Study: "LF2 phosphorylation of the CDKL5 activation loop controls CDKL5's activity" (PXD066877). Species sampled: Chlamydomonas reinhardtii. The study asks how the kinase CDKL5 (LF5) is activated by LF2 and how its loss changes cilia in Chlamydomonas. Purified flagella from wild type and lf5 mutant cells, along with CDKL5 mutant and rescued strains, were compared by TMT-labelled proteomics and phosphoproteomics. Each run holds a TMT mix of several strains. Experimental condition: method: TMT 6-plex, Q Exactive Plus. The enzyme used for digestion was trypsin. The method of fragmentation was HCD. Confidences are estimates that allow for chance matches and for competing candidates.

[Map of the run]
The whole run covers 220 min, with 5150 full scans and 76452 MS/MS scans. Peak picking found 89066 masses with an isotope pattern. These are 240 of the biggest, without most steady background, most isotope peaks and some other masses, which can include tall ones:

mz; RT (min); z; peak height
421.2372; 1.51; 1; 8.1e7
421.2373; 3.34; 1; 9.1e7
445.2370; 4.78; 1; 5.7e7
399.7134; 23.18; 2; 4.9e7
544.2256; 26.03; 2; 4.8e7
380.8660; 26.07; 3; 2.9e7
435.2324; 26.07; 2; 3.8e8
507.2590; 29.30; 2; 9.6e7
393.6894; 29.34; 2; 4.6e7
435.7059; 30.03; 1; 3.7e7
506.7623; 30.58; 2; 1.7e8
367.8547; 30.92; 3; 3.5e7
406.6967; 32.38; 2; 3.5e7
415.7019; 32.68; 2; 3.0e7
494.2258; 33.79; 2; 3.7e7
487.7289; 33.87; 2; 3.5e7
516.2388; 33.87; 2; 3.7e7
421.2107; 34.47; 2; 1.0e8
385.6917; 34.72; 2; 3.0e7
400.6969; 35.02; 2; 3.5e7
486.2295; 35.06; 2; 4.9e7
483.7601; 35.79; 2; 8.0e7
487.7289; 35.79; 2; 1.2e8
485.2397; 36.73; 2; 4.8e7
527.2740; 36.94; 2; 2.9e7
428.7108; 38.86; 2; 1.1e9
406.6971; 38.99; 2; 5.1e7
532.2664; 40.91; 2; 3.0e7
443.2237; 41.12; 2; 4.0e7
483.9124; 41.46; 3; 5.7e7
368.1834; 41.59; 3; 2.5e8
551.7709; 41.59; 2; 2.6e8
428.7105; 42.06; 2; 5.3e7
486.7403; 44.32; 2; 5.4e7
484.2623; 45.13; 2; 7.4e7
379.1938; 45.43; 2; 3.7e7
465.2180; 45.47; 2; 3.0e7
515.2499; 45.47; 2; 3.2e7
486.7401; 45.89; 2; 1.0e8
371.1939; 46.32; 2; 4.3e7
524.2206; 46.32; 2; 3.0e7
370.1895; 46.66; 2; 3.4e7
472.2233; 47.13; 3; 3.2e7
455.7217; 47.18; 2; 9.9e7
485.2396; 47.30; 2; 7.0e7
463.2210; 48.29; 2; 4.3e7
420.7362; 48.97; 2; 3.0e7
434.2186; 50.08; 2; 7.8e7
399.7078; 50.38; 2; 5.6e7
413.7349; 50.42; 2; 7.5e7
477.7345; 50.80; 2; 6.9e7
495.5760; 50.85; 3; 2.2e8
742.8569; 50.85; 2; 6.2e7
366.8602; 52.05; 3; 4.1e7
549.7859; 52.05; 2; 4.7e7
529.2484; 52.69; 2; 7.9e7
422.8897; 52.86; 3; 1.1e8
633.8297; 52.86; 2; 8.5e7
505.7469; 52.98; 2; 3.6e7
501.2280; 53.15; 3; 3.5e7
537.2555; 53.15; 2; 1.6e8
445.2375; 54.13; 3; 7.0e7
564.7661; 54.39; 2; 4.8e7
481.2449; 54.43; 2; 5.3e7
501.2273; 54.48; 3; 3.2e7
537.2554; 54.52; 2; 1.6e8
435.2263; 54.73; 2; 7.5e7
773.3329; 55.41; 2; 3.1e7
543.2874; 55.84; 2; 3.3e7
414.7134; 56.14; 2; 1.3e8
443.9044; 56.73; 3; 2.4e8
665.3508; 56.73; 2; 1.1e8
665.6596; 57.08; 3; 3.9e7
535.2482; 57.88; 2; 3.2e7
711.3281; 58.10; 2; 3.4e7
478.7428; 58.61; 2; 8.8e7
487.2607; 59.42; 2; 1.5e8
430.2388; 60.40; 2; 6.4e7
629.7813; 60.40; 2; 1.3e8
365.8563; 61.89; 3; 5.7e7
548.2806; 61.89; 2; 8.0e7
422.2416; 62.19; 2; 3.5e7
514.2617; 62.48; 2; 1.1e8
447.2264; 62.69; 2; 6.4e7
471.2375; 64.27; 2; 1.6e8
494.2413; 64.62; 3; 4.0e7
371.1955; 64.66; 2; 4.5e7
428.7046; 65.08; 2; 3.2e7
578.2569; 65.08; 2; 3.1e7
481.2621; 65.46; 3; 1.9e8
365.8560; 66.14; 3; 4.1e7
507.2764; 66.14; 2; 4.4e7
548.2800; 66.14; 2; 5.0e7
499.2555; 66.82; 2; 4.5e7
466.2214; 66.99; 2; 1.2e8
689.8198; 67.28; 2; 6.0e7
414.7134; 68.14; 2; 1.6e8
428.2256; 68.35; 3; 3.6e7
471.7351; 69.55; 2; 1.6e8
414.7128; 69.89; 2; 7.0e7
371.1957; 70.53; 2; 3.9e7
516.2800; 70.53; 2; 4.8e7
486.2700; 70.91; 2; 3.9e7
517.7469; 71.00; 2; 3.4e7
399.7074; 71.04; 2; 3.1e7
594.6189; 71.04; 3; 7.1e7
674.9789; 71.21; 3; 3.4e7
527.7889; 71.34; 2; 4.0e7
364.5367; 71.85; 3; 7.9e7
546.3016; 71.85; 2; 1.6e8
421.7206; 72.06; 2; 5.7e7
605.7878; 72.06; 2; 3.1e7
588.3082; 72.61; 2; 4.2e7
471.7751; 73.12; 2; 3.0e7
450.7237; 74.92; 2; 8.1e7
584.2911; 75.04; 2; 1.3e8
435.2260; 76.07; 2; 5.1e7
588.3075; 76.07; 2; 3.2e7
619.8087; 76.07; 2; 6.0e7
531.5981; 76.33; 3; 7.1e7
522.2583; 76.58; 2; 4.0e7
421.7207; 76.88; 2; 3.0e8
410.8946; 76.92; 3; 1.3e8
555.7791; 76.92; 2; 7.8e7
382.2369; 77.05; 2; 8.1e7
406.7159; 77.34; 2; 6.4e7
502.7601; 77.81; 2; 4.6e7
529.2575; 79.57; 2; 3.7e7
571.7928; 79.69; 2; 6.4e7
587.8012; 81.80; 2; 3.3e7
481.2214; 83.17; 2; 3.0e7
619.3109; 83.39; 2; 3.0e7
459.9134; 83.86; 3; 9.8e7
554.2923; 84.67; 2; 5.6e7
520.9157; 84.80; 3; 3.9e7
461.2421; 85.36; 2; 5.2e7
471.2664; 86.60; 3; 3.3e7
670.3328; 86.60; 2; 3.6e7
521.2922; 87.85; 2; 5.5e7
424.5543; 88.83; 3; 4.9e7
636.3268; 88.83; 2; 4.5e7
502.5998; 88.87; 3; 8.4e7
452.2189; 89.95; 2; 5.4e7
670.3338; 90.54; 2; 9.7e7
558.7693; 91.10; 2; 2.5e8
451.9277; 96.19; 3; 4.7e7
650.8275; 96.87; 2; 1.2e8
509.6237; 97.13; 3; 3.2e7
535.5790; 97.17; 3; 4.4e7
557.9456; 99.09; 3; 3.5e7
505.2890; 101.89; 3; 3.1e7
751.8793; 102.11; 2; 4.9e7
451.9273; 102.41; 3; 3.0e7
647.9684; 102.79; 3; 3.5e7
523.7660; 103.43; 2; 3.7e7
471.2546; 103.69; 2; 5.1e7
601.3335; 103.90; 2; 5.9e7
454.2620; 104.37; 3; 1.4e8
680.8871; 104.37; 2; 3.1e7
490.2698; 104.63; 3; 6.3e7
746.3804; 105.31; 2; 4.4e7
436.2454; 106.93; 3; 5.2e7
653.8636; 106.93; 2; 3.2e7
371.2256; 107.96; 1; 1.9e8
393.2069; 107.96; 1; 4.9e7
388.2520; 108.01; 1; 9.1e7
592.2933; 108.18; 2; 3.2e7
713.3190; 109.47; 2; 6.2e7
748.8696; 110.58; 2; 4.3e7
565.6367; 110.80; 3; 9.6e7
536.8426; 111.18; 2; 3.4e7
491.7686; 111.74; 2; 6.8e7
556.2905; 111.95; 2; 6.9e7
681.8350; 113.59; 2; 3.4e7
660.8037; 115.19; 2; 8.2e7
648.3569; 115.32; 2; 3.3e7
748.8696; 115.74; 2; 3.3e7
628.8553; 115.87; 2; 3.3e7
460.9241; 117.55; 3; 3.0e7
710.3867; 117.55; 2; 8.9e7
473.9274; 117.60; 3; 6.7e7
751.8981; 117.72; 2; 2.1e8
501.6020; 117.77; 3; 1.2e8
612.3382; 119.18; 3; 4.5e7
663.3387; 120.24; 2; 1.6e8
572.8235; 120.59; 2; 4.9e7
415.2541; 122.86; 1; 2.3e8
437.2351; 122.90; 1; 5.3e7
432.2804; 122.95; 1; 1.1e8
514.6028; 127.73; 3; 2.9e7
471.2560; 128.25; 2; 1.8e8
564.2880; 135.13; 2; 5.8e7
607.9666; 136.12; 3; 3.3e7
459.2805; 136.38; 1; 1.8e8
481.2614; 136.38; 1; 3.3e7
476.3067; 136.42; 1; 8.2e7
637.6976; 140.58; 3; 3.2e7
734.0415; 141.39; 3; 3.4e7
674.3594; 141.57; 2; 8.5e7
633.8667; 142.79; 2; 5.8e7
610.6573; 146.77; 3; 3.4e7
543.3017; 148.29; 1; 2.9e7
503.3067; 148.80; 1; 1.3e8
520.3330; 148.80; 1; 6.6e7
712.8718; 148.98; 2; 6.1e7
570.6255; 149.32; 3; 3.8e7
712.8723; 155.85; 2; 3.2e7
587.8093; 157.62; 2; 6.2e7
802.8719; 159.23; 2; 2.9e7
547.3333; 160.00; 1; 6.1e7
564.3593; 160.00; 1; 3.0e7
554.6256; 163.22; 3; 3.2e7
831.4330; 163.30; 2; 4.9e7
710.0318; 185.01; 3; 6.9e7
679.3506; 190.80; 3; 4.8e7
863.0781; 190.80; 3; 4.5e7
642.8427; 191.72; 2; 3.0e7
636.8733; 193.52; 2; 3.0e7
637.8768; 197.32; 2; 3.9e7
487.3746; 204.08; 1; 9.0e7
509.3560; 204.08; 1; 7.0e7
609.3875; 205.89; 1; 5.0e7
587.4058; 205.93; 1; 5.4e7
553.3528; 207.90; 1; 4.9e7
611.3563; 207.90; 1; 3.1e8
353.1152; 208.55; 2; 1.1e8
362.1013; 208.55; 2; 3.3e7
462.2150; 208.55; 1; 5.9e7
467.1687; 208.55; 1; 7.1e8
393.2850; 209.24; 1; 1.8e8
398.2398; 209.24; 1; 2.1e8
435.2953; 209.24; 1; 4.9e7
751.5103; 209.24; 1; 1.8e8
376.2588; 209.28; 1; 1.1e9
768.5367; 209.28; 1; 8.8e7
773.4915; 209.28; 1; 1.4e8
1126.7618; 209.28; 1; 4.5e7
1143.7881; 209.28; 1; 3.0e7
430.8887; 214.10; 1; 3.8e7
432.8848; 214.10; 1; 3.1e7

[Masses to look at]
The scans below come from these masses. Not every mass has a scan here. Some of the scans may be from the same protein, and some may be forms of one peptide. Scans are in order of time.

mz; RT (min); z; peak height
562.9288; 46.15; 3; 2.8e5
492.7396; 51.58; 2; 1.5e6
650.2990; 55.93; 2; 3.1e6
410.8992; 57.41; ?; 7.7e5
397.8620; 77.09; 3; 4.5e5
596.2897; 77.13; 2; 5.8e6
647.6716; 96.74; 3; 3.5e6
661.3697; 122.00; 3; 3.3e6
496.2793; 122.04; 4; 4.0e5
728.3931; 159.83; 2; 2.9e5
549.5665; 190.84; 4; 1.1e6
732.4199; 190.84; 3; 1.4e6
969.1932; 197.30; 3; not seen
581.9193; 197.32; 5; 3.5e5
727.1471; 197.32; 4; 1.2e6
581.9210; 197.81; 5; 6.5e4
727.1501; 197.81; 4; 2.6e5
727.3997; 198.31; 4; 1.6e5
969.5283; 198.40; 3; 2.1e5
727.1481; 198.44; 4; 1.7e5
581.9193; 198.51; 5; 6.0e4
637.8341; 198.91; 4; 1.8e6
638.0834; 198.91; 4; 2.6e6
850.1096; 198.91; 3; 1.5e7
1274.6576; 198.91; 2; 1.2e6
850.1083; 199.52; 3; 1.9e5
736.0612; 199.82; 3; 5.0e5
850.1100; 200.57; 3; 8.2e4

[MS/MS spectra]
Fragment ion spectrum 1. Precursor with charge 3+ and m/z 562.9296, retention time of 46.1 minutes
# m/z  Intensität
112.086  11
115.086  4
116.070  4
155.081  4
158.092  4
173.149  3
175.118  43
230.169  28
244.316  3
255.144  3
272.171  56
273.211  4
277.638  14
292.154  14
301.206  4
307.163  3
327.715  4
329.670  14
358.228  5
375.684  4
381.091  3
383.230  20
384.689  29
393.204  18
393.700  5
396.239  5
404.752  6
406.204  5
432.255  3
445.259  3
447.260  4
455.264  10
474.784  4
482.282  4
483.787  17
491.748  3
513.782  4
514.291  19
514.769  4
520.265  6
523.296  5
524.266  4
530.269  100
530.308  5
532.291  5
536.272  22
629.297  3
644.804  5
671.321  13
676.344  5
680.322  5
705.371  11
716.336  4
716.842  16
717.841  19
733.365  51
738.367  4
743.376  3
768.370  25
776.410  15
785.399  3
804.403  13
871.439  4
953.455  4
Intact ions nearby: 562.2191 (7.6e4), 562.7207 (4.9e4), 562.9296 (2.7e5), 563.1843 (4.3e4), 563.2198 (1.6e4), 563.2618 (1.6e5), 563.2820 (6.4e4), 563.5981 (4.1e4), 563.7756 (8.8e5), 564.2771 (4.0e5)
Fragment ions: y1 +R = 175.118, y4 +GSS = 406.204, b1 +[TMT6plex]-A = 301.206, b2 +G = 358.228, b3 +S = 445.259, b4 +S = 532.291, b6 +SG = 676.344, b7 +G = 733.365, b8 +A = 804.403, y1-NH3 = 158.092, y8-H3PO4 = 785.399, y8-H3PO4²⁺ = 393.204, y15-H3PO4²⁺ = 644.804, a1 = 273.211, a7 = 705.371, a8 = 776.410, parent-H3PO4³⁺ = 530.269, imm(R-NH3) = 112.086, tag ion = 230.169
Shortlist:
#1 [TMT6plex]-AGSSSGGAPGS[Phospho]RGSSR [favoured]
#2 [TMT6plex]-AGSSSGGAPGSRGSS[Phospho]R [outside chance]
These differ only in where the modification sits.

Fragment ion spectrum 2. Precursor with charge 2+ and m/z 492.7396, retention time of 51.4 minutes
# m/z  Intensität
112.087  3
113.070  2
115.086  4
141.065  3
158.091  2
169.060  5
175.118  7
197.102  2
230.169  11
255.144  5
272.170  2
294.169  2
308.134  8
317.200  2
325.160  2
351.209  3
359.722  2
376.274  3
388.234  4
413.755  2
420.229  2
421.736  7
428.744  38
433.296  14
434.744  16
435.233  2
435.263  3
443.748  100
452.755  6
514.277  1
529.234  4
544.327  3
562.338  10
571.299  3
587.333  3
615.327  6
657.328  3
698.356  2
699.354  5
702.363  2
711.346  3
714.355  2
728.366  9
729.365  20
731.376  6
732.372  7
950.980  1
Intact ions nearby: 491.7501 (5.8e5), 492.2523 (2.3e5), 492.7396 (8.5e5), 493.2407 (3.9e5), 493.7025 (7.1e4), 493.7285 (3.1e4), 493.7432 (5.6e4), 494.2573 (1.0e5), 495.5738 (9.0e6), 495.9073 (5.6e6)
Fragment ions: y1 +R = 175.118, y2 +P = 272.170, b1 +[TMT6plex]-S = 317.200, b2 +A = 388.234, y1-NH3 = 158.091, y2-NH3 = 255.144, b4-H3PO4 = 514.277, b5-H3PO4 = 615.327, parent-H3PO4²⁺ = 443.748, imm(R-NH3) = 112.087, tag ion = 230.169
Shortlist:
#1 [TMT6plex]-SAGS[Phospho]TPR [outside chance]
#2 [TMT6plex]-SAGST[Phospho]PR [outside chance]
These differ only in where the modification sits.

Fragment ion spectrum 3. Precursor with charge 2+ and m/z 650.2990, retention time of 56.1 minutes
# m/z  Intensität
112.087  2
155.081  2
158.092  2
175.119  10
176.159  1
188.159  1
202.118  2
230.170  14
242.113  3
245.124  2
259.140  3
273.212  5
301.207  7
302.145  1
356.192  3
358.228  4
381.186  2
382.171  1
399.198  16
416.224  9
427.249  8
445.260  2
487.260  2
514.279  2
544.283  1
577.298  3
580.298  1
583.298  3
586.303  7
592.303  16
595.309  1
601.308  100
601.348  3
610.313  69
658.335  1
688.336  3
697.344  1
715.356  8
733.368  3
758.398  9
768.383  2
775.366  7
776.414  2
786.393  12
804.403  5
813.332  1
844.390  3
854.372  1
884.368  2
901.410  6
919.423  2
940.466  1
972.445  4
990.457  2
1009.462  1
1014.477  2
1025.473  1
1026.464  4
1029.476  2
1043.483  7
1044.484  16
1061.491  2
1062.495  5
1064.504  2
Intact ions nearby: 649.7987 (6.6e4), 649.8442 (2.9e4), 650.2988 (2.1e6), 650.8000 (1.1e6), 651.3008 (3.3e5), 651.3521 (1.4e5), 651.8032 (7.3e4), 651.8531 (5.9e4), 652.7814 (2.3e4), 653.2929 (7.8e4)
Fragment ions: y1 +R = 175.119, y4 +PGS = 416.224, y5 +A = 487.260, y6 +G = 544.283, y7 +G = 601.308, y8 +S = 688.336, y9 +S = 775.366, b1 +[TMT6plex]-A = 301.207, b2 +G = 358.228, b7 = 813.332, b8 +A = 884.368, y1-NH3 = 158.092, y2-NH3 = 245.124, y3-NH3 = 302.145, y4-NH3 = 399.198, y7-H2O = 583.298, y10-H3PO4 = 844.390, y11-H3PO4 = 901.410, b3-H3PO4 = 427.249, b4-H3PO4 = 514.279, b6-H3PO4 = 658.335, b7-H3PO4 = 715.356, b8-H3PO4 = 786.393, b10-H3PO4 = 940.466, a1 = 273.212, internal-PG = 155.081, internal-PGS = 242.113, imm(R-NH3) = 112.087, tag ion = 230.170
Shortlist:
#1 [TMT6plex]-AGS[Phospho]SSGGAPGSR [probable]
#2 [TMT6plex]-AGSS[Phospho]SGGAPGSR [outside chance]
These differ only in where the modification sits.

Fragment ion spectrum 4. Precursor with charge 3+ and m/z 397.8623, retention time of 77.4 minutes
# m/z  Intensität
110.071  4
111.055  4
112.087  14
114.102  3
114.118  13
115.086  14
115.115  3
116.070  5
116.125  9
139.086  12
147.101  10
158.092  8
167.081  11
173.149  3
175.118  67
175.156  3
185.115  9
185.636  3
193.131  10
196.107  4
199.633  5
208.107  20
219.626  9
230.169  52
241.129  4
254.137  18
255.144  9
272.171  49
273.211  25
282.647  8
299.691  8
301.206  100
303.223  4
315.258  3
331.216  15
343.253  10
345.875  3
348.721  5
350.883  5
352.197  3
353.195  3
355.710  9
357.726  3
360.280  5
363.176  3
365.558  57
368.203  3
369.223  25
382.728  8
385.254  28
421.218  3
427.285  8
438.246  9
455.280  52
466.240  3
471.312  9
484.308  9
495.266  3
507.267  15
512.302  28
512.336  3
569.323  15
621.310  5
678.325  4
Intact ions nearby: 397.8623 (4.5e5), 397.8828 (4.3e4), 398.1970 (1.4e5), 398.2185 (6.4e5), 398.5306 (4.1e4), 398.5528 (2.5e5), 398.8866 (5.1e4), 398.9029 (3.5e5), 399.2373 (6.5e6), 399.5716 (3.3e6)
Fragment ions: y1 +R = 175.118, y2 +P = 272.171, y3 +P = 369.223, y3²⁺ = 185.115, b1 +[TMT6plex]-A = 301.206, b3 +PG = 455.280, b4 +G = 512.302, b5 +G = 569.323, y1-NH3 = 158.092, y2-NH3 = 255.144, y3-NH3 = 352.197, y4-H3PO4 = 438.246, y4-H3PO4²⁺ = 219.626, a1 = 273.211, a3 = 427.285, a4 = 484.308, imm(R-NH3) = 112.087, tag ion = 230.169
Shortlist:
#1 [TMT6plex]-APGGGSS[Phospho]PPR [secure]

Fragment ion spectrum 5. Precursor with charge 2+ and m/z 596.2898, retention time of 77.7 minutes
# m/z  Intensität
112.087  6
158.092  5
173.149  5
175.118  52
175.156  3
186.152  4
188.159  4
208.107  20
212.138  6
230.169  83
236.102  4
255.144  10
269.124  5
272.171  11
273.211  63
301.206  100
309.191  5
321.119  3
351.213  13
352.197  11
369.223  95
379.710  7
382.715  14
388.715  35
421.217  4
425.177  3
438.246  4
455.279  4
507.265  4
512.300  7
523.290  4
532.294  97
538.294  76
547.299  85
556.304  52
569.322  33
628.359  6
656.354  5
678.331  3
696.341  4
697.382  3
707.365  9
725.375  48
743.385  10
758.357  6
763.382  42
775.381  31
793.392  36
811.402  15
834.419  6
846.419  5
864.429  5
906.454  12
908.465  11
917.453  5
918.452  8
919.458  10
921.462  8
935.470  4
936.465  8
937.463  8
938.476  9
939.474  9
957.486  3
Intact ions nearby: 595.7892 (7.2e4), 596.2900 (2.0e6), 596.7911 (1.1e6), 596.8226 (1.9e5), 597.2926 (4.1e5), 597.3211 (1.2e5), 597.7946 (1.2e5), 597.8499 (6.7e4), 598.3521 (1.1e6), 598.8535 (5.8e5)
Same neutral mass as scan 4, at another charge and at about the same time. The peaks in common include scan 4's b1, b3, b4, b5, y1, y2 and y3.
Fragment ions: y1 +R = 175.118, y2 +P = 272.171, y3 +P = 369.223, b1 +[TMT6plex]-A = 301.206, b3 +PG = 455.279, b4 +G = 512.300, b5 +G = 569.322, b6 +S = 656.354, y1-NH3 = 158.092, y2-NH3 = 255.144, y3-H2O = 351.213, y3-NH3 = 352.197, y4-H3PO4 = 438.246, y8-H3PO4 = 696.341, y9-H3PO4 = 793.392, b7-H3PO4 = 725.375, a1 = 273.211, a6 = 628.359, parent-H3PO4²⁺ = 547.299, internal-PGGG = 269.124, imm(R-NH3) = 112.087, tag ion = 230.169
Shortlist:
#1 [TMT6plex]-APGGGSS[Phospho]PPR [secure]

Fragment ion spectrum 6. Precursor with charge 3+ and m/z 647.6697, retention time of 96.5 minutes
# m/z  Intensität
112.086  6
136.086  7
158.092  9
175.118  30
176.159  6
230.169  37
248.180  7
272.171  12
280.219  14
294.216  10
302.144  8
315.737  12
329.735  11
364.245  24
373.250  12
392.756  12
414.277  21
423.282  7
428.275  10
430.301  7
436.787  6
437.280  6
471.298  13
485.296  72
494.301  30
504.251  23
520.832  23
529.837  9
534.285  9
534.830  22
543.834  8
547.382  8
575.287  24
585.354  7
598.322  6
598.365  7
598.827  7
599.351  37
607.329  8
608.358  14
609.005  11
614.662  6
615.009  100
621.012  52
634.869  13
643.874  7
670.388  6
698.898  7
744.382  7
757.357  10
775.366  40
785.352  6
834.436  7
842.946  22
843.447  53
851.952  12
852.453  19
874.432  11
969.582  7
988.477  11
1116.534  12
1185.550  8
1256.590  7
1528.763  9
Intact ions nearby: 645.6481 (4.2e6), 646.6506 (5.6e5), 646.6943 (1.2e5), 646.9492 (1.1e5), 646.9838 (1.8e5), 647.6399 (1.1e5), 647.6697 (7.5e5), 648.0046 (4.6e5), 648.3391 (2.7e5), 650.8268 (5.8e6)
Fragment ions: y1 +R = 175.118, y6 = 504.251, y7 +A = 575.287, y9 +EA = 775.366, y10 +V = 874.432, y11 +N = 988.477, y13 +GA = 1116.534, b1²⁺ +[TMT6plex]-K[TMT6plex] = 294.216, b2²⁺ +A = 329.735, b6²⁺ = 534.285, y1-NH3 = 158.092, y3-NH3 = 302.144, y9-H2O = 757.357, y14-H3PO4 = 1185.550, y15-H3PO4 = 1256.590, b3-H3PO4²⁺ = 364.245, b4-H3PO4²⁺ = 392.756, b5-H3PO4²⁺ = 428.275, b6-H3PO4 = 969.582, b6-H3PO4²⁺ = 485.296, b7-H3PO4²⁺ = 534.830, b8-H3PO4²⁺ = 599.351, b9-H3PO4²⁺ = 634.869, b10-H3PO4²⁺ = 670.388, b11-H3PO4²⁺ = 698.898, parent-H3PO4³⁺ = 615.009, imm(R-NH3) = 112.086, tag ion = 230.169
Shortlist:
#1 [TMT6plex]-K[TMT6plex]AS[Phospho]GANVEAAGGAGSR [secure]

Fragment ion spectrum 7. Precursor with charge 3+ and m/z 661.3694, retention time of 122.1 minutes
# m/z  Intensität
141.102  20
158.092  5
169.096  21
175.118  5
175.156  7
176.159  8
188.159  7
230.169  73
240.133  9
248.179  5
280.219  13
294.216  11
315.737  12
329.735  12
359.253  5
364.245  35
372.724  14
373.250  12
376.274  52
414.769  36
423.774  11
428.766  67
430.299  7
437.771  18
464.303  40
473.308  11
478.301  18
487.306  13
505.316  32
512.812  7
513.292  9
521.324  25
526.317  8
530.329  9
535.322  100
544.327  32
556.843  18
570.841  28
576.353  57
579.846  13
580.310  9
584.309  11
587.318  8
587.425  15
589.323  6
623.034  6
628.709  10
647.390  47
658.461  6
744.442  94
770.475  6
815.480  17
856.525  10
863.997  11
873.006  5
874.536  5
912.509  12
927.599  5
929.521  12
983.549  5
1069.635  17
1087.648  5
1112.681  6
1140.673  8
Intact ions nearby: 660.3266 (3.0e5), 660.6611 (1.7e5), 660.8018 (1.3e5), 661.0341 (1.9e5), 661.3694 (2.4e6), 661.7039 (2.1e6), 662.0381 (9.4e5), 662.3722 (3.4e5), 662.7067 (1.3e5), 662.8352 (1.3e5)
Fragment ions: y1 +K[TMT6plex] = 376.274, y2 +E = 505.316, y3 +A = 576.353, y4 +A = 647.390, y5 +P = 744.442, y5²⁺ = 372.724, y6 +A = 815.480, y7 +N = 929.521, b1 +[TMT6plex]-K[TMT6plex] = 587.425, b1²⁺ = 294.216, b2 +A = 658.461, b2²⁺ = 329.735, b6²⁺ = 584.309, y2-H2O = 487.306, b3-H3PO4²⁺ = 364.245, b4-H3PO4 = 856.525, b4-H3PO4²⁺ = 428.766, b5-H3PO4²⁺ = 478.301, b6-H3PO4 = 1069.635, b6-H3PO4²⁺ = 535.322, b7-H3PO4 = 1140.673, b7-H3PO4²⁺ = 570.841, parent-H3PO4³⁺ = 628.709, internal-AP-CO = 141.102, internal-AP = 169.096, internal-APA = 240.133, tag ion = 230.169
Shortlist:
#1 [TMT6plex]-K[TMT6plex]AS[Phospho]EVNAPAAEK[TMT6plex] [secure]

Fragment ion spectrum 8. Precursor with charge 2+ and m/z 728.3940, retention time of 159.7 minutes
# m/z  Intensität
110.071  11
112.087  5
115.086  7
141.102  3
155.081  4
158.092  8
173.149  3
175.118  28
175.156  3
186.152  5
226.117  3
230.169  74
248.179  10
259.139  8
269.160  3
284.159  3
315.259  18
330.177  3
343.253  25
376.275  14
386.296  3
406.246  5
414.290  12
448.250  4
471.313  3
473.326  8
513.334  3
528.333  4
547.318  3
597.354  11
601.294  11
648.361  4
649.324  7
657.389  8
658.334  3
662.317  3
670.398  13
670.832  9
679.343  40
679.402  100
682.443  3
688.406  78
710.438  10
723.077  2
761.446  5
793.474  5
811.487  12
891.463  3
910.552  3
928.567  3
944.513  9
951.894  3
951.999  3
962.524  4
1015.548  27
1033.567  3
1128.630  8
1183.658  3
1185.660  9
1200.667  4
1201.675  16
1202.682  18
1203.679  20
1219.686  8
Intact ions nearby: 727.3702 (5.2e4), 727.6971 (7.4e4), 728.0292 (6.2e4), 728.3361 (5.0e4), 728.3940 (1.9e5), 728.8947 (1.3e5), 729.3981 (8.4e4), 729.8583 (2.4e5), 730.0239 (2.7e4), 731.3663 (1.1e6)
Fragment ions: y1 +R = 175.118, y4 +TAT = 448.250, y5 +V = 547.318, y6 +T = 648.361, y7 +I = 761.446, b1 +[TMT6plex]-L = 343.253, b2 +A = 414.290, b3 +G = 471.313, b4 +G = 528.333, y1-NH3 = 158.092, y2-NH3 = 259.139, y3-NH3 = 330.177, y10-H3PO4 = 944.513, y11-H3PO4 = 1015.548, b5-H3PO4 = 597.354, b6-H3PO4 = 710.438, b7-H3PO4 = 811.487, b8-H3PO4 = 910.552, a1 = 315.259, a2 = 386.296, parent-H3PO4²⁺ = 679.402, imm(R-NH3) = 112.087, tag ion = 230.169
Shortlist:
#1 [TMT6plex]-LAGGS[Phospho]ITVTATR [secure]

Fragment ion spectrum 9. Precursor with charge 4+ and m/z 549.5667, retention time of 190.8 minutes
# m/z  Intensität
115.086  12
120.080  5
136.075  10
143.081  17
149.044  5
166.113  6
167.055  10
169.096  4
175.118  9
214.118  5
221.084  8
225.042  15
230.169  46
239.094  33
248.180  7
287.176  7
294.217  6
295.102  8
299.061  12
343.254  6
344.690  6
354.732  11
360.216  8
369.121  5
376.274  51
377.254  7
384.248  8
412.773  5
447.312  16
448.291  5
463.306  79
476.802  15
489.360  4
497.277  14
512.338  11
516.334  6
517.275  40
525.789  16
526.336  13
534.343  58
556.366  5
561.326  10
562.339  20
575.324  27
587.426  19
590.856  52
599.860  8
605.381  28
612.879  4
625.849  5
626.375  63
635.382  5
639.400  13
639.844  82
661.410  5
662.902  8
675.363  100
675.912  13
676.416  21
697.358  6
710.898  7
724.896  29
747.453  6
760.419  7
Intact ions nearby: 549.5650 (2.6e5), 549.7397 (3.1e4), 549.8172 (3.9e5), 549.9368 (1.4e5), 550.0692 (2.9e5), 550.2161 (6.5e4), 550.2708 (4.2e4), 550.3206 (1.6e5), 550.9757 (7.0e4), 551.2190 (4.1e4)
Fragment ions: y1 +K[TMT6plex] = 376.274, y2 +S = 463.306, y3 +A = 534.343, y4 +A = 605.381, y5 +A = 676.416, y6 +A = 747.453, b1 +[TMT6plex]-K[TMT6plex] = 587.426, b1²⁺ = 294.217, b5²⁺ = 497.277, b6²⁺ +G = 525.789, b7²⁺ +V = 575.324, b8²⁺ +E = 639.844, b9²⁺ +A = 675.363, b10²⁺ +V = 724.896, b11²⁺ +A = 760.419, y3-H2O = 516.334, b3-H3PO4²⁺ = 377.254, b4-H3PO4²⁺ = 412.773, b5-H3PO4²⁺ = 448.291, b6-H3PO4²⁺ = 476.802, b6-NH3²⁺ = 517.275, b7-H3PO4²⁺ = 526.336, b8-H3PO4²⁺ = 590.856, b9-H3PO4²⁺ = 626.375, b10-H3PO4²⁺ = 675.912, internal-AA-CO = 115.086, internal-AA = 143.081, internal-AAA = 214.118, tag ion = 230.169
Shortlist:
#1 [TMT6plex]-K[TMT6plex]PS[Phospho]AAGVEAVAAAASK[TMT6plex] [secure]

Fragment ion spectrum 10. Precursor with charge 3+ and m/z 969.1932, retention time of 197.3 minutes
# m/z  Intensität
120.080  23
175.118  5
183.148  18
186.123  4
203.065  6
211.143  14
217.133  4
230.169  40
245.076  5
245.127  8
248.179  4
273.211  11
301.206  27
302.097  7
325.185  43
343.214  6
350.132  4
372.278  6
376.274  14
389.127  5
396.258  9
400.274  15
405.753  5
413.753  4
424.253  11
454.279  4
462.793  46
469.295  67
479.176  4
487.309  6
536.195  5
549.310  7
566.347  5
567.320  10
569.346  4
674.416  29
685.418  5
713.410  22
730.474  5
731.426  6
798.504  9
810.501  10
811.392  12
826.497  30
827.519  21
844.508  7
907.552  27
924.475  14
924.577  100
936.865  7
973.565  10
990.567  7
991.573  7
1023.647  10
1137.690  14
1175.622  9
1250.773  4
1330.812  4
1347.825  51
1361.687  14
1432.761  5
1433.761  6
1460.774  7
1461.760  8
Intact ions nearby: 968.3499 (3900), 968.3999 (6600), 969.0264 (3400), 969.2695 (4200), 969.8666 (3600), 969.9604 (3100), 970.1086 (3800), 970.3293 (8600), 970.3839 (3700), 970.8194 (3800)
Fragment ions: y1 +K[TMT6plex] = 376.274, y4 +PTR = 730.474, y5 +P = 827.519, y6 +P = 924.577, y6²⁺ = 462.793, y7 +V = 1023.647, y8 +N = 1137.690, y8²⁺ = 569.346, y9 +I = 1250.773, y10 +P = 1347.825, y10²⁺ = 674.416, b1 +[TMT6plex]-A = 301.206, b2 +V = 400.274, b5 +S[Phospho]PF = 811.392, b6 +I = 924.475, y5-NH3 = 810.501, y5-NH3²⁺ = 405.753, y6-NH3 = 907.552, y6-NH3²⁺ = 454.279, b3-H3PO4 = 469.295, b4-H3PO4 = 566.347, b5-H3PO4 = 713.410, b6-H3PO4 = 826.497, b7-H3PO4 = 973.565, b9-H3PO4 = 1175.622, b11-H3PO4 = 1361.687, a1 = 273.211, a2 = 372.278, internal-PI-CO = 183.148, internal-SD = 203.065, internal-PI = 211.143, internal-PF-CO = 217.133, internal-DE = 245.076, internal-PF = 245.127, internal-DEG = 302.097, internal-PIN = 325.185, internal-FSD = 350.132, internal-SDEG = 389.127, internal-VPIN = 424.253, internal-FSDE = 479.176, internal-PPPTR = 549.310, imm(F) = 120.080, tag ion = 230.169
Shortlist:
#1 [TMT6plex]-AVS[Phospho]PFIFSDEGVPINVPPPTRK[TMT6plex] [secure]

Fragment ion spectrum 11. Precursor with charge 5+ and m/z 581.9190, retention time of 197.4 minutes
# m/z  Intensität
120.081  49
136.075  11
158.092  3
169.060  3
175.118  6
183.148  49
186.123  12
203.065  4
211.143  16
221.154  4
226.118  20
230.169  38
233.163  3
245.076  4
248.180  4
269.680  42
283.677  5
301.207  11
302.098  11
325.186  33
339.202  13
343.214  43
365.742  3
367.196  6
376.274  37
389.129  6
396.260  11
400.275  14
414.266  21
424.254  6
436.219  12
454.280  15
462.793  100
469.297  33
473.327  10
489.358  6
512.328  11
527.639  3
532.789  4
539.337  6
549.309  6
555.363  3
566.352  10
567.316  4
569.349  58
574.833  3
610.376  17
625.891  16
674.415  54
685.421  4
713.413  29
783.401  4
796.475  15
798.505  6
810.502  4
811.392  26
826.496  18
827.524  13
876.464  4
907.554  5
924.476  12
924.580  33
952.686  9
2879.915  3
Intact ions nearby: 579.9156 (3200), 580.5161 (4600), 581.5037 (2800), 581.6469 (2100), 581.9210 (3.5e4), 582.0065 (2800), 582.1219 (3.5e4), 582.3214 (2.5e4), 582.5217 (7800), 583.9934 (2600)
The same neutral mass as scan 10, at another charge and at about the same time. Recurring here: that scan's b5, b6, y1, y5, y6, y6²⁺, y8²⁺ and y10²⁺.
Fragment ions: y1 +K[TMT6plex] = 376.274, y4²⁺ +PTR = 365.742, y5 +P = 827.524, y5²⁺ = 414.266, y6 +P = 924.580, y6²⁺ = 462.793, y7²⁺ +V = 512.328, y8²⁺ +N = 569.349, y9²⁺ +I = 625.891, y10²⁺ +P = 674.415, b1 +[TMT6plex]-A = 301.207, b2 +V = 400.275, b5 +S[Phospho]PF = 811.392, b6 +I = 924.476, y5-NH3 = 810.502, y6-NH3 = 907.554, y6-NH3²⁺ = 454.280, b3-H3PO4 = 469.297, b4-H3PO4 = 566.352, b5-H3PO4 = 713.413, b6-H3PO4 = 826.496, a5 = 783.401, internal-PI-CO = 183.148, internal-SD = 203.065, internal-PI = 211.143, internal-DE = 245.076, internal-DEG = 302.098, internal-PIN = 325.186, internal-SDEG = 389.129, internal-VPIN = 424.254, internal-PPPTR = 549.309, imm(F) = 120.081, tag ion = 230.169
Shortlist:
#1 [TMT6plex]-AVS[Phospho]PFIFSDEGVPINVPPPTRK[TMT6plex] [secure]

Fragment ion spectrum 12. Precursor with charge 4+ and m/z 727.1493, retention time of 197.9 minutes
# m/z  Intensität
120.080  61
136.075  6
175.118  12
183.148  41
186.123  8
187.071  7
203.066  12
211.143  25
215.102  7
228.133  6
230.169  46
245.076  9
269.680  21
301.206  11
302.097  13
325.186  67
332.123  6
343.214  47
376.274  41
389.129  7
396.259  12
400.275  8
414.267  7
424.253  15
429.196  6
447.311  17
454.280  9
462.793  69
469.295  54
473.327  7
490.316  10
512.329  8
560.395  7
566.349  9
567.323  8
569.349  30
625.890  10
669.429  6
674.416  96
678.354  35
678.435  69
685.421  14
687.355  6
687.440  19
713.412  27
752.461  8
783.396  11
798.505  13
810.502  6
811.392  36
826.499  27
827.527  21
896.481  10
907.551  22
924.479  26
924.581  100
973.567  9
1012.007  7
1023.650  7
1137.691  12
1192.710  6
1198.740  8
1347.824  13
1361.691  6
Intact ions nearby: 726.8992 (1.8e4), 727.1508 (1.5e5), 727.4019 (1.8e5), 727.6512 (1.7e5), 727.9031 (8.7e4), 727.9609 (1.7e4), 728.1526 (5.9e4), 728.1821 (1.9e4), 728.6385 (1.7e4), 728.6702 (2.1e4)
Same neutral mass as scan 11, in a different charge state and at about the same time. The peaks in common include that scan's y5, y5²⁺, y6, y6²⁺, y7²⁺, y8²⁺, y9²⁺ and y10²⁺.
Fragment ions: y1 +K[TMT6plex] = 376.274, y5 = 827.527, y5²⁺ = 414.267, y6 +P = 924.581, y6²⁺ = 462.793, y7 +V = 1023.650, y7²⁺ = 512.329, y8 +N = 1137.691, y8²⁺ = 569.349, y9²⁺ +I = 625.890, y10 +P = 1347.824, y10²⁺ = 674.416, y12²⁺ +GV = 752.461, b1 +[TMT6plex]-A = 301.206, b2 +V = 400.275, b5 +S[Phospho]PF = 811.392, b6 +I = 924.479, y5-NH3 = 810.502, y6-NH3 = 907.551, y6-NH3²⁺ = 454.280, b3-H3PO4 = 469.295, b4-H3PO4 = 566.349, b5-H3PO4 = 713.412, b6-H3PO4 = 826.499, b7-H3PO4 = 973.567, b11-H3PO4 = 1361.691, a5 = 783.396, a6 = 896.481, internal-PI-CO = 183.148, internal-EG = 187.071, internal-SD = 203.066, internal-PI = 211.143, internal-IN = 228.133, internal-DE = 245.076, internal-DEG = 302.097, internal-PIN = 325.186, internal-SDEG = 389.129, internal-VPIN = 424.253, imm(F) = 120.080, tag ion = 230.169
Shortlist:
#1 [TMT6plex]-AVS[Phospho]PFIFSDEGVPINVPPPTRK[TMT6plex] [secure]

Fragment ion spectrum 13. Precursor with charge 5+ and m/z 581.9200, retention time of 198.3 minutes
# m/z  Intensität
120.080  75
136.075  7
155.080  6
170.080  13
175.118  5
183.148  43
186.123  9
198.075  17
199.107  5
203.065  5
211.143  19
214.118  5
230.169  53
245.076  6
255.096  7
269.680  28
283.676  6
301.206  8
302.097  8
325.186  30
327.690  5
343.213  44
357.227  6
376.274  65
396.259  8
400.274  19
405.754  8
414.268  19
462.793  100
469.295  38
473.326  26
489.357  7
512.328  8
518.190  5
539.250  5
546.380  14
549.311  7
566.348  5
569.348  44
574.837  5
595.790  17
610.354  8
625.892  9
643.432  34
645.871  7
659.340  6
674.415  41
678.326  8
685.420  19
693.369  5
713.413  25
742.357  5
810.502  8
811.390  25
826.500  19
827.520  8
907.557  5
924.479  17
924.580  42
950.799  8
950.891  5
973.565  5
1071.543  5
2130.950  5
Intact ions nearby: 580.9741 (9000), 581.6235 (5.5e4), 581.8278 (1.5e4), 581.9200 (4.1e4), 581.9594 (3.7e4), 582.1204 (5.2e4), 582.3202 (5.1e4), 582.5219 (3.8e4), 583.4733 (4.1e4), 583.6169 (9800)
Same neutral mass as scan 12, in a different charge state and at about the same time. Shared peaks include scan 12's y5, y5²⁺, y6, y6²⁺, y7²⁺, y8²⁺, y9²⁺ and y10²⁺.
Fragment ions: y1 +K[TMT6plex] = 376.274, y5 = 827.520, y5²⁺ = 414.268, y6 +P = 924.580, y6²⁺ = 462.793, y7²⁺ +V = 512.328, y8²⁺ +N = 569.348, y9²⁺ +I = 625.892, y10²⁺ +P = 674.415, b1 +[TMT6plex]-A = 301.206, b2 +V = 400.274, b5 +S[Phospho]PF = 811.390, b6 +I = 924.479, b7 +F = 1071.543, y4-NH3²⁺ = 357.227, y5-NH3 = 810.502, y5-NH3²⁺ = 405.754, y6-NH3 = 907.557, b3-H3PO4 = 469.295, b4-H3PO4 = 566.348, b5-H3PO4 = 713.413, b6-H3PO4 = 826.500, b7-H3PO4 = 973.565, internal-PI-CO = 183.148, internal-NV-CO = 186.123, internal-PT = 199.107, internal-SD = 203.065, internal-PI = 211.143, internal-NV = 214.118, internal-DE = 245.076, internal-DEG = 302.097, internal-PIN = 325.186, internal-PPPTR = 549.311, imm(F) = 120.080, tag ion = 230.169
Shortlist:
#1 [TMT6plex]-AVS[Phospho]PFIFSDEGVPINVPPPTRK[TMT6plex] [secure]

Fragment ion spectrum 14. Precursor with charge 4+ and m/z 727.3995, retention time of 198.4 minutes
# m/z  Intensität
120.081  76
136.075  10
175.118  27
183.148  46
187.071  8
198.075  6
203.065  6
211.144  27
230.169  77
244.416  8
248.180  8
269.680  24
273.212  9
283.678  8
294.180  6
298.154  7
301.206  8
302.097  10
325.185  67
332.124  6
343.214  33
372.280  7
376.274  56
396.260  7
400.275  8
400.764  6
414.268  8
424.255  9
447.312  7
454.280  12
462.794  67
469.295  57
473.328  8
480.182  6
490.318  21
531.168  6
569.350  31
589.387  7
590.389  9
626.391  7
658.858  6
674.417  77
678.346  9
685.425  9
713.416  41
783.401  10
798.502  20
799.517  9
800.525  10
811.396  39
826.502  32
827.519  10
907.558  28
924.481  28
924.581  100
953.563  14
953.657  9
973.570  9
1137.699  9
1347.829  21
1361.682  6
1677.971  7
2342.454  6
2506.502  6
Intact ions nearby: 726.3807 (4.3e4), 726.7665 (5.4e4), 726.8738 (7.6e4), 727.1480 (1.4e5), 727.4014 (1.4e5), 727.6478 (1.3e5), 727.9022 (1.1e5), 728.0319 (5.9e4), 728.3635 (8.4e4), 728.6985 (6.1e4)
Fragment ions: y1 +K[TMT6plex] = 376.274, y5²⁺ = 414.268, y6 +P = 924.581, y6²⁺ = 462.794, y8 +NV = 1137.699, y8²⁺ = 569.350, y10 +PI = 1347.829, y10²⁺ = 674.417, b1 +[TMT6plex]-A = 301.206, b2 +V = 400.275, b5 +S[Phospho]PF = 811.396, b6 +I = 924.481, y6-NH3 = 907.558, y6-NH3²⁺ = 454.280, b3-H3PO4 = 469.295, b5-H3PO4 = 713.416, b6-H3PO4 = 826.502, b7-H3PO4 = 973.570, b11-H3PO4 = 1361.682, a1 = 273.212, a2 = 372.280, a5 = 783.401, internal-PI-CO = 183.148, internal-EG = 187.071, internal-SD = 203.065, internal-PI = 211.144, internal-VPP = 294.180, internal-DEG = 302.097, internal-PIN = 325.185, internal-VPIN = 424.255, imm(F) = 120.081, tag ion = 230.169
Shortlist:
#1 [TMT6plex]-AVS[Phospho]PFIFSDEGVPINVPPPTRK[TMT6plex] isolated at M+1 [secure]

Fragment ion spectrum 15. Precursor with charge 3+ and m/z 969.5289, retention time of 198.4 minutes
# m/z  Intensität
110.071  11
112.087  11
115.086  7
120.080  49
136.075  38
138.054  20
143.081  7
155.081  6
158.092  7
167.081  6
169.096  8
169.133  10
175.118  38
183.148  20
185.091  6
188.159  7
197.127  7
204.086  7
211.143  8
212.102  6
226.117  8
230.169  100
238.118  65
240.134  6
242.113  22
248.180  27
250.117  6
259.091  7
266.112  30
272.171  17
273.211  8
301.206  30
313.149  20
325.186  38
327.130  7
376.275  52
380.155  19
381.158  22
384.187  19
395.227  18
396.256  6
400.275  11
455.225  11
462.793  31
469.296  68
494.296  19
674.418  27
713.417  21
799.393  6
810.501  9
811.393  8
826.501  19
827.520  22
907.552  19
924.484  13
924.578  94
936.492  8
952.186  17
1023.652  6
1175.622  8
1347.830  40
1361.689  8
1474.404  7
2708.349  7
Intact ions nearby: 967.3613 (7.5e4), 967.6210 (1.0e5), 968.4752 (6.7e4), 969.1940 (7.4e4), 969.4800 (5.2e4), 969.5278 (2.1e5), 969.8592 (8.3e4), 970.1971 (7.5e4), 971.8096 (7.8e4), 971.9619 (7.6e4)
Fragment ions: y1 +K[TMT6plex] = 376.275, y5 = 827.520, y6 +P = 924.578, y6²⁺ = 462.793, y7 +V = 1023.652, y10 +PIN = 1347.830, y10²⁺ = 674.418, b1 +[TMT6plex]-A = 301.206, b2 +V = 400.275, b5 +S[Phospho]PF = 811.393, b6 +I = 924.484, y5-NH3 = 810.501, y6-NH3 = 907.552, b3-H3PO4 = 469.296, b5-H3PO4 = 713.417, b6-H3PO4 = 826.501, b9-H3PO4 = 1175.622, b11-H3PO4 = 1361.689, a1 = 273.211, internal-VP-CO = 169.133, internal-PI-CO = 183.148, internal-VP = 197.127, internal-PI = 211.143, internal-PIN = 325.186, imm(R-NH3) = 112.087, imm(F) = 120.080, tag ion = 230.169
Shortlist:
#1 [TMT6plex]-AVS[Phospho]PFIFSDEGVPINVPPPTRK[TMT6plex] isolated at M+1 [secure]

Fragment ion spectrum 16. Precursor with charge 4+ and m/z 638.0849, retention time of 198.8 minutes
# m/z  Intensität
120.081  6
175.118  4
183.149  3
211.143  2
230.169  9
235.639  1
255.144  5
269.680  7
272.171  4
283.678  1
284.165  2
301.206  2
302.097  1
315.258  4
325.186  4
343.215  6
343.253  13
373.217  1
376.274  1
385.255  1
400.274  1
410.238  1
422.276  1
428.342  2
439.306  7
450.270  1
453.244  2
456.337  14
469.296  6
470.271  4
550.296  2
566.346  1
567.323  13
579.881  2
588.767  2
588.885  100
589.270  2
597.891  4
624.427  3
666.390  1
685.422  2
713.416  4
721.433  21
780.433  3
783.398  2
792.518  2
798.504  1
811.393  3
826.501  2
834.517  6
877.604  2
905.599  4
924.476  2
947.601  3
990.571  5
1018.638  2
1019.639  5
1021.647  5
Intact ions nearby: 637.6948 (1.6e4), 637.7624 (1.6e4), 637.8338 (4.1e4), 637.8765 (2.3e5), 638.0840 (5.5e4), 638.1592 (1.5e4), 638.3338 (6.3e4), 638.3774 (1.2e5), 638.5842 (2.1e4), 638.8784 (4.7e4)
Fragment ions: y1 +R = 175.118, y3 +PT = 373.217, y4 +P = 470.271, y4²⁺ = 235.639, y5 +P = 567.323, y5²⁺ = 284.165, y6 +V = 666.390, y7 +N = 780.433, y9 +PI = 990.571, b1 +[TMT6plex]-A = 301.206, b2 +V = 400.274, b5 +S[Phospho]PF = 811.393, b6 +I = 924.476, y4-NH3 = 453.244, y5-NH3 = 550.296, y6-NH3²⁺ = 325.186, b3-H3PO4 = 469.296, b4-H3PO4 = 566.346, b5-H3PO4 = 713.416, b6-H3PO4 = 826.501, a5 = 783.398, internal-DEG = 302.097, imm(F) = 120.081, tag ion = 230.169
Shortlist:
#1 [TMT6plex]-AVS[Phospho]PFIFSDEGVPINVPPPTR isolated at M+1 [probable]

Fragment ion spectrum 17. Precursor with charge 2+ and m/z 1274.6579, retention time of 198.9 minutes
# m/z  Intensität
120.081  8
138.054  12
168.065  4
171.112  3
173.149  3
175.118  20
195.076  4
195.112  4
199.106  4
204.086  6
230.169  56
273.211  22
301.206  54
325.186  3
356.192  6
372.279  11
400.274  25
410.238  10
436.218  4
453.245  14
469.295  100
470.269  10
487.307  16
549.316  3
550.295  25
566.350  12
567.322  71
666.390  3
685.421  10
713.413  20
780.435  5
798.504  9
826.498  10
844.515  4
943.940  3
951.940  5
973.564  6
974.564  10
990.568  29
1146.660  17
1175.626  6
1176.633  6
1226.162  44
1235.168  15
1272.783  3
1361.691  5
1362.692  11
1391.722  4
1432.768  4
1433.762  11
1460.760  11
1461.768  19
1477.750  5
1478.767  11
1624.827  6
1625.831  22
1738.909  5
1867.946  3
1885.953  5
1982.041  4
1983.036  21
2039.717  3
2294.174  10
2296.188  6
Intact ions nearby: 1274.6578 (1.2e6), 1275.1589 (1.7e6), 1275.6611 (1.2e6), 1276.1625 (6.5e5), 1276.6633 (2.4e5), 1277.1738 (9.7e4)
Compared with scan 10, this peptide measures about 357.26 Da lighter. The peaks in common include that scan's b1 and b2. Moved by the same mass: scan 10's y5 to 470.269 (y4 here), y6 to 567.322 (y5 here), y7 to 666.390 (y6 here), y8 to 780.435 (y7 here), y10 to 990.568 (y9 here).
Fragment ions: y1 +R = 175.118, y4 +PPT = 470.269, y5 +P = 567.322, y6 +V = 666.390, y7 +N = 780.435, y9 +PI = 990.568, y11 +GV = 1146.660, y14 +SDE = 1477.750, y15 +F = 1624.827, y18 +PFI = 1982.041, b1 +[TMT6plex]-A = 301.206, b2 +V = 400.274, y3-NH3 = 356.192, y4-NH3 = 453.245, y5-H2O = 549.316, y5-NH3 = 550.295, y17-NH3 = 1867.946, b3-H3PO4 = 469.295, b4-H3PO4 = 566.350, b5-H3PO4 = 713.413, b6-H3PO4 = 826.498, b7-H3PO4 = 973.564, b9-H3PO4 = 1175.626, b11-H3PO4 = 1361.691, b12-H3PO4 = 1460.760, a1 = 273.211, a2 = 372.279, internal-PT-CO = 171.112, internal-PP = 195.112, internal-PT = 199.106, internal-PIN = 325.186, imm(F) = 120.081, tag ion = 230.169, b9-H3PO4 isotope = 1176.633, b12-H3PO4 isotope = 1461.768
Shortlist:
#1 [TMT6plex]-AVS[Phospho]PFIFSDEGVPINVPPPTR [secure]

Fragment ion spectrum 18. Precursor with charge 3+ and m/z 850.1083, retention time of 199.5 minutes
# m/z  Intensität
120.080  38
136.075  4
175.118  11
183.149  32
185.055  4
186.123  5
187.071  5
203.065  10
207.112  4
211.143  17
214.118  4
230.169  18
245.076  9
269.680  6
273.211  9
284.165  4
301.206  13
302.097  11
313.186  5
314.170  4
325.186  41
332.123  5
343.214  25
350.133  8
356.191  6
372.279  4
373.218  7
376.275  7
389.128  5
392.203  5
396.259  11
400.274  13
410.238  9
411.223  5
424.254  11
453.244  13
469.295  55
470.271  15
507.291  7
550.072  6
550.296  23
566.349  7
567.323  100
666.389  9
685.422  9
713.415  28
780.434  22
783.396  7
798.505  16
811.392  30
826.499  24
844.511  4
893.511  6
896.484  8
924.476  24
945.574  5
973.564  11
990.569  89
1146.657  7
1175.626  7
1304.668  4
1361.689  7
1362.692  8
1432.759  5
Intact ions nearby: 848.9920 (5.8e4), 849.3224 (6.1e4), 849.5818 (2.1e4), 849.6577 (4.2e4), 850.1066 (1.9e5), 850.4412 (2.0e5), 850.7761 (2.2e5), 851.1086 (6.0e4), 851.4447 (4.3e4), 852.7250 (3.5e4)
The same neutral mass as scan 17, at another charge. The peaks in common include scan 17's b2, y1, y4, y5, y6, y7, y9 and y11.
Fragment ions: y1 +R = 175.118, y3 +PT = 373.218, y4 +P = 470.271, y5 +P = 567.323, y5²⁺ = 284.165, y6 +V = 666.389, y7 +N = 780.434, y8 +I = 893.511, y9 +P = 990.569, y11 +GV = 1146.657, b1 +[TMT6plex]-A = 301.206, b2 +V = 400.274, b5 +S[Phospho]PF = 811.392, b6 +I = 924.476, y3-NH3 = 356.191, y4-NH3 = 453.244, y5-NH3 = 550.296, y6-NH3²⁺ = 325.186, b3-H3PO4 = 469.295, b4-H3PO4 = 566.349, b5-H3PO4 = 713.415, b6-H3PO4 = 826.499, b7-H3PO4 = 973.564, b9-H3PO4 = 1175.626, b10-H3PO4 = 1304.668, b11-H3PO4 = 1361.689, a1 = 273.211, a2 = 372.279, a5 = 783.396, a6 = 896.484, internal-PI-CO = 183.149, internal-SD-H2O = 185.055, internal-NV-CO = 186.123, internal-EG = 187.071, internal-SD = 203.065, internal-PI = 211.143, internal-NV = 214.118, internal-DE = 245.076, internal-DEG = 302.097, internal-FSD-H2O = 332.123, internal-FSD = 350.133, internal-SDEG = 389.128, internal-VPIN = 424.254, imm(F) = 120.080, tag ion = 230.169, b11-H3PO4 isotope = 1362.692
Shortlist:
#1 [TMT6plex]-AVS[Phospho]PFIFSDEGVPINVPPPTR [secure]

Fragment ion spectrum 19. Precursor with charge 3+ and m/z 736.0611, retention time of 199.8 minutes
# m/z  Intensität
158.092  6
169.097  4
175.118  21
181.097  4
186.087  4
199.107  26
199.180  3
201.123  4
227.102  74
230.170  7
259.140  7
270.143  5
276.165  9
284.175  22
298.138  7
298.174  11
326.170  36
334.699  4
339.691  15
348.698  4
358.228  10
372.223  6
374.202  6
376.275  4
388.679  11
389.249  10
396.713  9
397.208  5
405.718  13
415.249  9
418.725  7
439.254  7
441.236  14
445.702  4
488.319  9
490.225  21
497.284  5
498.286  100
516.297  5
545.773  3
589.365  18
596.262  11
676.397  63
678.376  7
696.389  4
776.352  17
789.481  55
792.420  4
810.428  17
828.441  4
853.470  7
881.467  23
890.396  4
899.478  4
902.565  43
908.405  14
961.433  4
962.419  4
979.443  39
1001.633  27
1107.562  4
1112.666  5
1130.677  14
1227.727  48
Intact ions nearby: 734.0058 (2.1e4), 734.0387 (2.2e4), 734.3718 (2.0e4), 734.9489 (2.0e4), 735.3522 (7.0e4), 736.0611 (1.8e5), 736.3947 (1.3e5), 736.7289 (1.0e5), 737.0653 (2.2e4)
Fragment ions: y1 +R = 175.118, y2 +T = 276.165, y3 +L = 389.249, y4 +V = 488.319, y5 +T = 589.365, y6 +S = 676.397, y7 +L = 789.481, y8 +L = 902.565, y9 +V = 1001.633, y10 +E = 1130.677, y11 +P = 1227.727, b1 +[TMT6plex]-Q = 358.228, b2 +G = 415.249, b3 +T[Phospho] = 596.262, b6 +PTN = 908.405, b7 +A = 979.443, y1-NH3 = 158.092, y2-NH3 = 259.140, y3-NH3 = 372.223, y10-H2O = 1112.666, b3-H3PO4 = 498.286, b5-H3PO4 = 696.389, b5-H2O = 776.352, b6-H3PO4 = 810.428, b6-H2O = 890.396, b7-H3PO4 = 881.467, b7-H2O = 961.433, b7-NH3 = 962.419, b9-H3PO4 = 1107.562, internal-AP = 169.097, internal-PT-H2O = 181.097, internal-NA = 186.087, internal-PT = 199.107, internal-LS = 201.123, internal-PE = 227.102, internal-APE = 298.138, internal-PEV = 326.170, internal-APEV = 397.208, internal-PEVL = 439.254, tag ion = 230.170
Shortlist:
#1 [TMT6plex]-QGT[Phospho]PTNAPEVLLSTVLTR [secure]

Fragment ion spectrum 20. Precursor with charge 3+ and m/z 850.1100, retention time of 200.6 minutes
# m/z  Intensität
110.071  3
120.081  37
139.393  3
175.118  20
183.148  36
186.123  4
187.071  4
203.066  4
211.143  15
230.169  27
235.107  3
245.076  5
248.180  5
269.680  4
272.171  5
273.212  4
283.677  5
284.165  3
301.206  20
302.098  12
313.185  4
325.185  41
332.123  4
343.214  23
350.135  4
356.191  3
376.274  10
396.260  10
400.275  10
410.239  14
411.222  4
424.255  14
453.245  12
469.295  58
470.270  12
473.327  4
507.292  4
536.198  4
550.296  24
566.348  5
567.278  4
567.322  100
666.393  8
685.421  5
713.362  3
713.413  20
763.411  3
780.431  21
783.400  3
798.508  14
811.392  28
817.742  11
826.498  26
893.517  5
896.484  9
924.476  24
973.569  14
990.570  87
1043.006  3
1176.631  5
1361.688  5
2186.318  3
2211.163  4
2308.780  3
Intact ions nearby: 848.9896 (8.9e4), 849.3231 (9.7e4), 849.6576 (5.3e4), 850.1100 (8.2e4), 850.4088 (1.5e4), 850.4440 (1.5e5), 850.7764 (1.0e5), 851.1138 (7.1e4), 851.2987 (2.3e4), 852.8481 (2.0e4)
Same precursor as scan 18. Recurring here: scan 18's y1, y4, y5, y5²⁺, y6, y7, y8 and y9.
Fragment ions: y1 +R = 175.118, y4 +PPT = 470.270, y5 +P = 567.322, y5²⁺ = 284.165, y6 +V = 666.393, y7 +N = 780.431, y8 +I = 893.517, y9 +P = 990.570, b1 +[TMT6plex]-A = 301.206, b2 +V = 400.275, b5 +S[Phospho]PF = 811.392, b6 +I = 924.476, y3-NH3 = 356.191, y4-NH3 = 453.245, y5-NH3 = 550.296, y6-NH3²⁺ = 325.185, y7-NH3 = 763.411, b3-H3PO4 = 469.295, b4-H3PO4 = 566.348, b5-H3PO4 = 713.413, b6-H3PO4 = 826.498, b7-H3PO4 = 973.569, b11-H3PO4 = 1361.688, a1 = 273.212, a5 = 783.400, a6 = 896.484, internal-PI-CO = 183.148, internal-EG = 187.071, internal-SD = 203.066, internal-PI = 211.143, internal-FS = 235.107, internal-DE = 245.076, internal-DEG = 302.098, internal-FSD-H2O = 332.123, internal-FSD = 350.135, internal-VPIN = 424.255, imm(F) = 120.081, tag ion = 230.169
Shortlist:
#1 [TMT6plex]-AVS[Phospho]PFIFSDEGVPINVPPPTR [secure]

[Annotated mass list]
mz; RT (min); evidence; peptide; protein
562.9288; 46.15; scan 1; [TMT6plex]-AGSSSGGAPGS[Phospho]RGSSR (site uncertain); Uncharacterized protein (A0A2K3E0U1)
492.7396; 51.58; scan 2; [TMT6plex]-SAGS[Phospho]TPR (only a guess); Uncharacterized protein (A0A2K3E0U1), if the peptide is right
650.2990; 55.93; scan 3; [TMT6plex]-AGS[Phospho]SSGGAPGSR (site uncertain); Uncharacterized protein (A0A2K3E0U1)
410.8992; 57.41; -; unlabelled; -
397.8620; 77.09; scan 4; [TMT6plex]-APGGGSS[Phospho]PPR; Uncharacterized protein (A0A2K3CWR1)
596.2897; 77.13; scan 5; [TMT6plex]-APGGGSS[Phospho]PPR; Uncharacterized protein (A0A2K3CWR1)
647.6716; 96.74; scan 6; [TMT6plex]-K[TMT6plex]AS[Phospho]GANVEAAGGAGSR; Uncharacterized protein (A0A2K3CWR1)
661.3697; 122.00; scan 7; [TMT6plex]-K[TMT6plex]AS[Phospho]EVNAPAAEK[TMT6plex]; Uncharacterized protein (A0A2K3CWR1)
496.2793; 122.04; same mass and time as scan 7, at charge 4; [TMT6plex]-K[TMT6plex]AS[Phospho]EVNAPAAEK[TMT6plex]; Uncharacterized protein (A0A2K3CWR1)
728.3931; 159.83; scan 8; [TMT6plex]-LAGGS[Phospho]ITVTATR; Uncharacterized protein (A0A2K3CWR1)
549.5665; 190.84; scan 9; [TMT6plex]-K[TMT6plex]PS[Phospho]AAGVEAVAAAASK[TMT6plex]; Uncharacterized protein (A0A2K3CWR1)
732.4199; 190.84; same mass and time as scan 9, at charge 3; [TMT6plex]-K[TMT6plex]PS[Phospho]AAGVEAVAAAASK[TMT6plex]; Uncharacterized protein (A0A2K3CWR1)
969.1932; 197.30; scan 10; [TMT6plex]-AVS[Phospho]PFIFSDEGVPINVPPPTRK[TMT6plex]; Uncharacterized protein (A0A2K3CWR1)
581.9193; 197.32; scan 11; [TMT6plex]-AVS[Phospho]PFIFSDEGVPINVPPPTRK[TMT6plex]; Uncharacterized protein (A0A2K3CWR1)
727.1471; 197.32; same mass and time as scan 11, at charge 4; [TMT6plex]-AVS[Phospho]PFIFSDEGVPINVPPPTRK[TMT6plex]; Uncharacterized protein (A0A2K3CWR1)
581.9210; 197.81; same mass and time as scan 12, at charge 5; [TMT6plex]-AVS[Phospho]PFIFSDEGVPINVPPPTRK[TMT6plex]; Uncharacterized protein (A0A2K3CWR1)
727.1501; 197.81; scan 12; [TMT6plex]-AVS[Phospho]PFIFSDEGVPINVPPPTRK[TMT6plex]; Uncharacterized protein (A0A2K3CWR1)
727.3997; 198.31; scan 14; [TMT6plex]-AVS[Phospho]PFIFSDEGVPINVPPPTRK[TMT6plex] isolated at M+1; Uncharacterized protein (A0A2K3CWR1)
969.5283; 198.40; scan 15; [TMT6plex]-AVS[Phospho]PFIFSDEGVPINVPPPTRK[TMT6plex] isolated at M+1; Uncharacterized protein (A0A2K3CWR1)
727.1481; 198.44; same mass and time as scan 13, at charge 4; [TMT6plex]-AVS[Phospho]PFIFSDEGVPINVPPPTRK[TMT6plex]; Uncharacterized protein (A0A2K3CWR1)
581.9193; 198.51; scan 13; [TMT6plex]-AVS[Phospho]PFIFSDEGVPINVPPPTRK[TMT6plex]; Uncharacterized protein (A0A2K3CWR1)
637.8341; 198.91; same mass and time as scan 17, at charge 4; [TMT6plex]-AVS[Phospho]PFIFSDEGVPINVPPPTR; Uncharacterized protein (A0A2K3CWR1)
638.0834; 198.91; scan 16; [TMT6plex]-AVS[Phospho]PFIFSDEGVPINVPPPTR isolated at M+1; Uncharacterized protein (A0A2K3CWR1)
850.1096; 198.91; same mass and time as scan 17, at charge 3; [TMT6plex]-AVS[Phospho]PFIFSDEGVPINVPPPTR; Uncharacterized protein (A0A2K3CWR1)
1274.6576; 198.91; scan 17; [TMT6plex]-AVS[Phospho]PFIFSDEGVPINVPPPTR; Uncharacterized protein (A0A2K3CWR1)
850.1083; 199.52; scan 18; [TMT6plex]-AVS[Phospho]PFIFSDEGVPINVPPPTR; Uncharacterized protein (A0A2K3CWR1)
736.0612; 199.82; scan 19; [TMT6plex]-QGT[Phospho]PTNAPEVLLSTVLTR; Uncharacterized protein (A0A2K3E0U1)
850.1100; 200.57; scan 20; [TMT6plex]-AVS[Phospho]PFIFSDEGVPINVPPPTR; Uncharacterized protein (A0A2K3CWR1)

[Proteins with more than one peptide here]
- Scans 1, 3 and 19: 3 peptides of Uncharacterized protein (CHLRE_02g085000v5, A0A2K3E0U1). These scans cover residues 773-790 and 1023-1038 of its 1439 residues. Scan 2 may belong here too.
- Scans 4, 5, 6, 7, 8, 9, 10, 11, 12, 13, 14, 15, 16, 17, 18 and 20: 7 peptides of Uncharacterized protein (CHLRE_15g639100v5, A0A2K3CWR1). These scans cover residues 525-534, 585-596, 631-652, 789-804, 809-824 and 829-840 of its 1070 residues.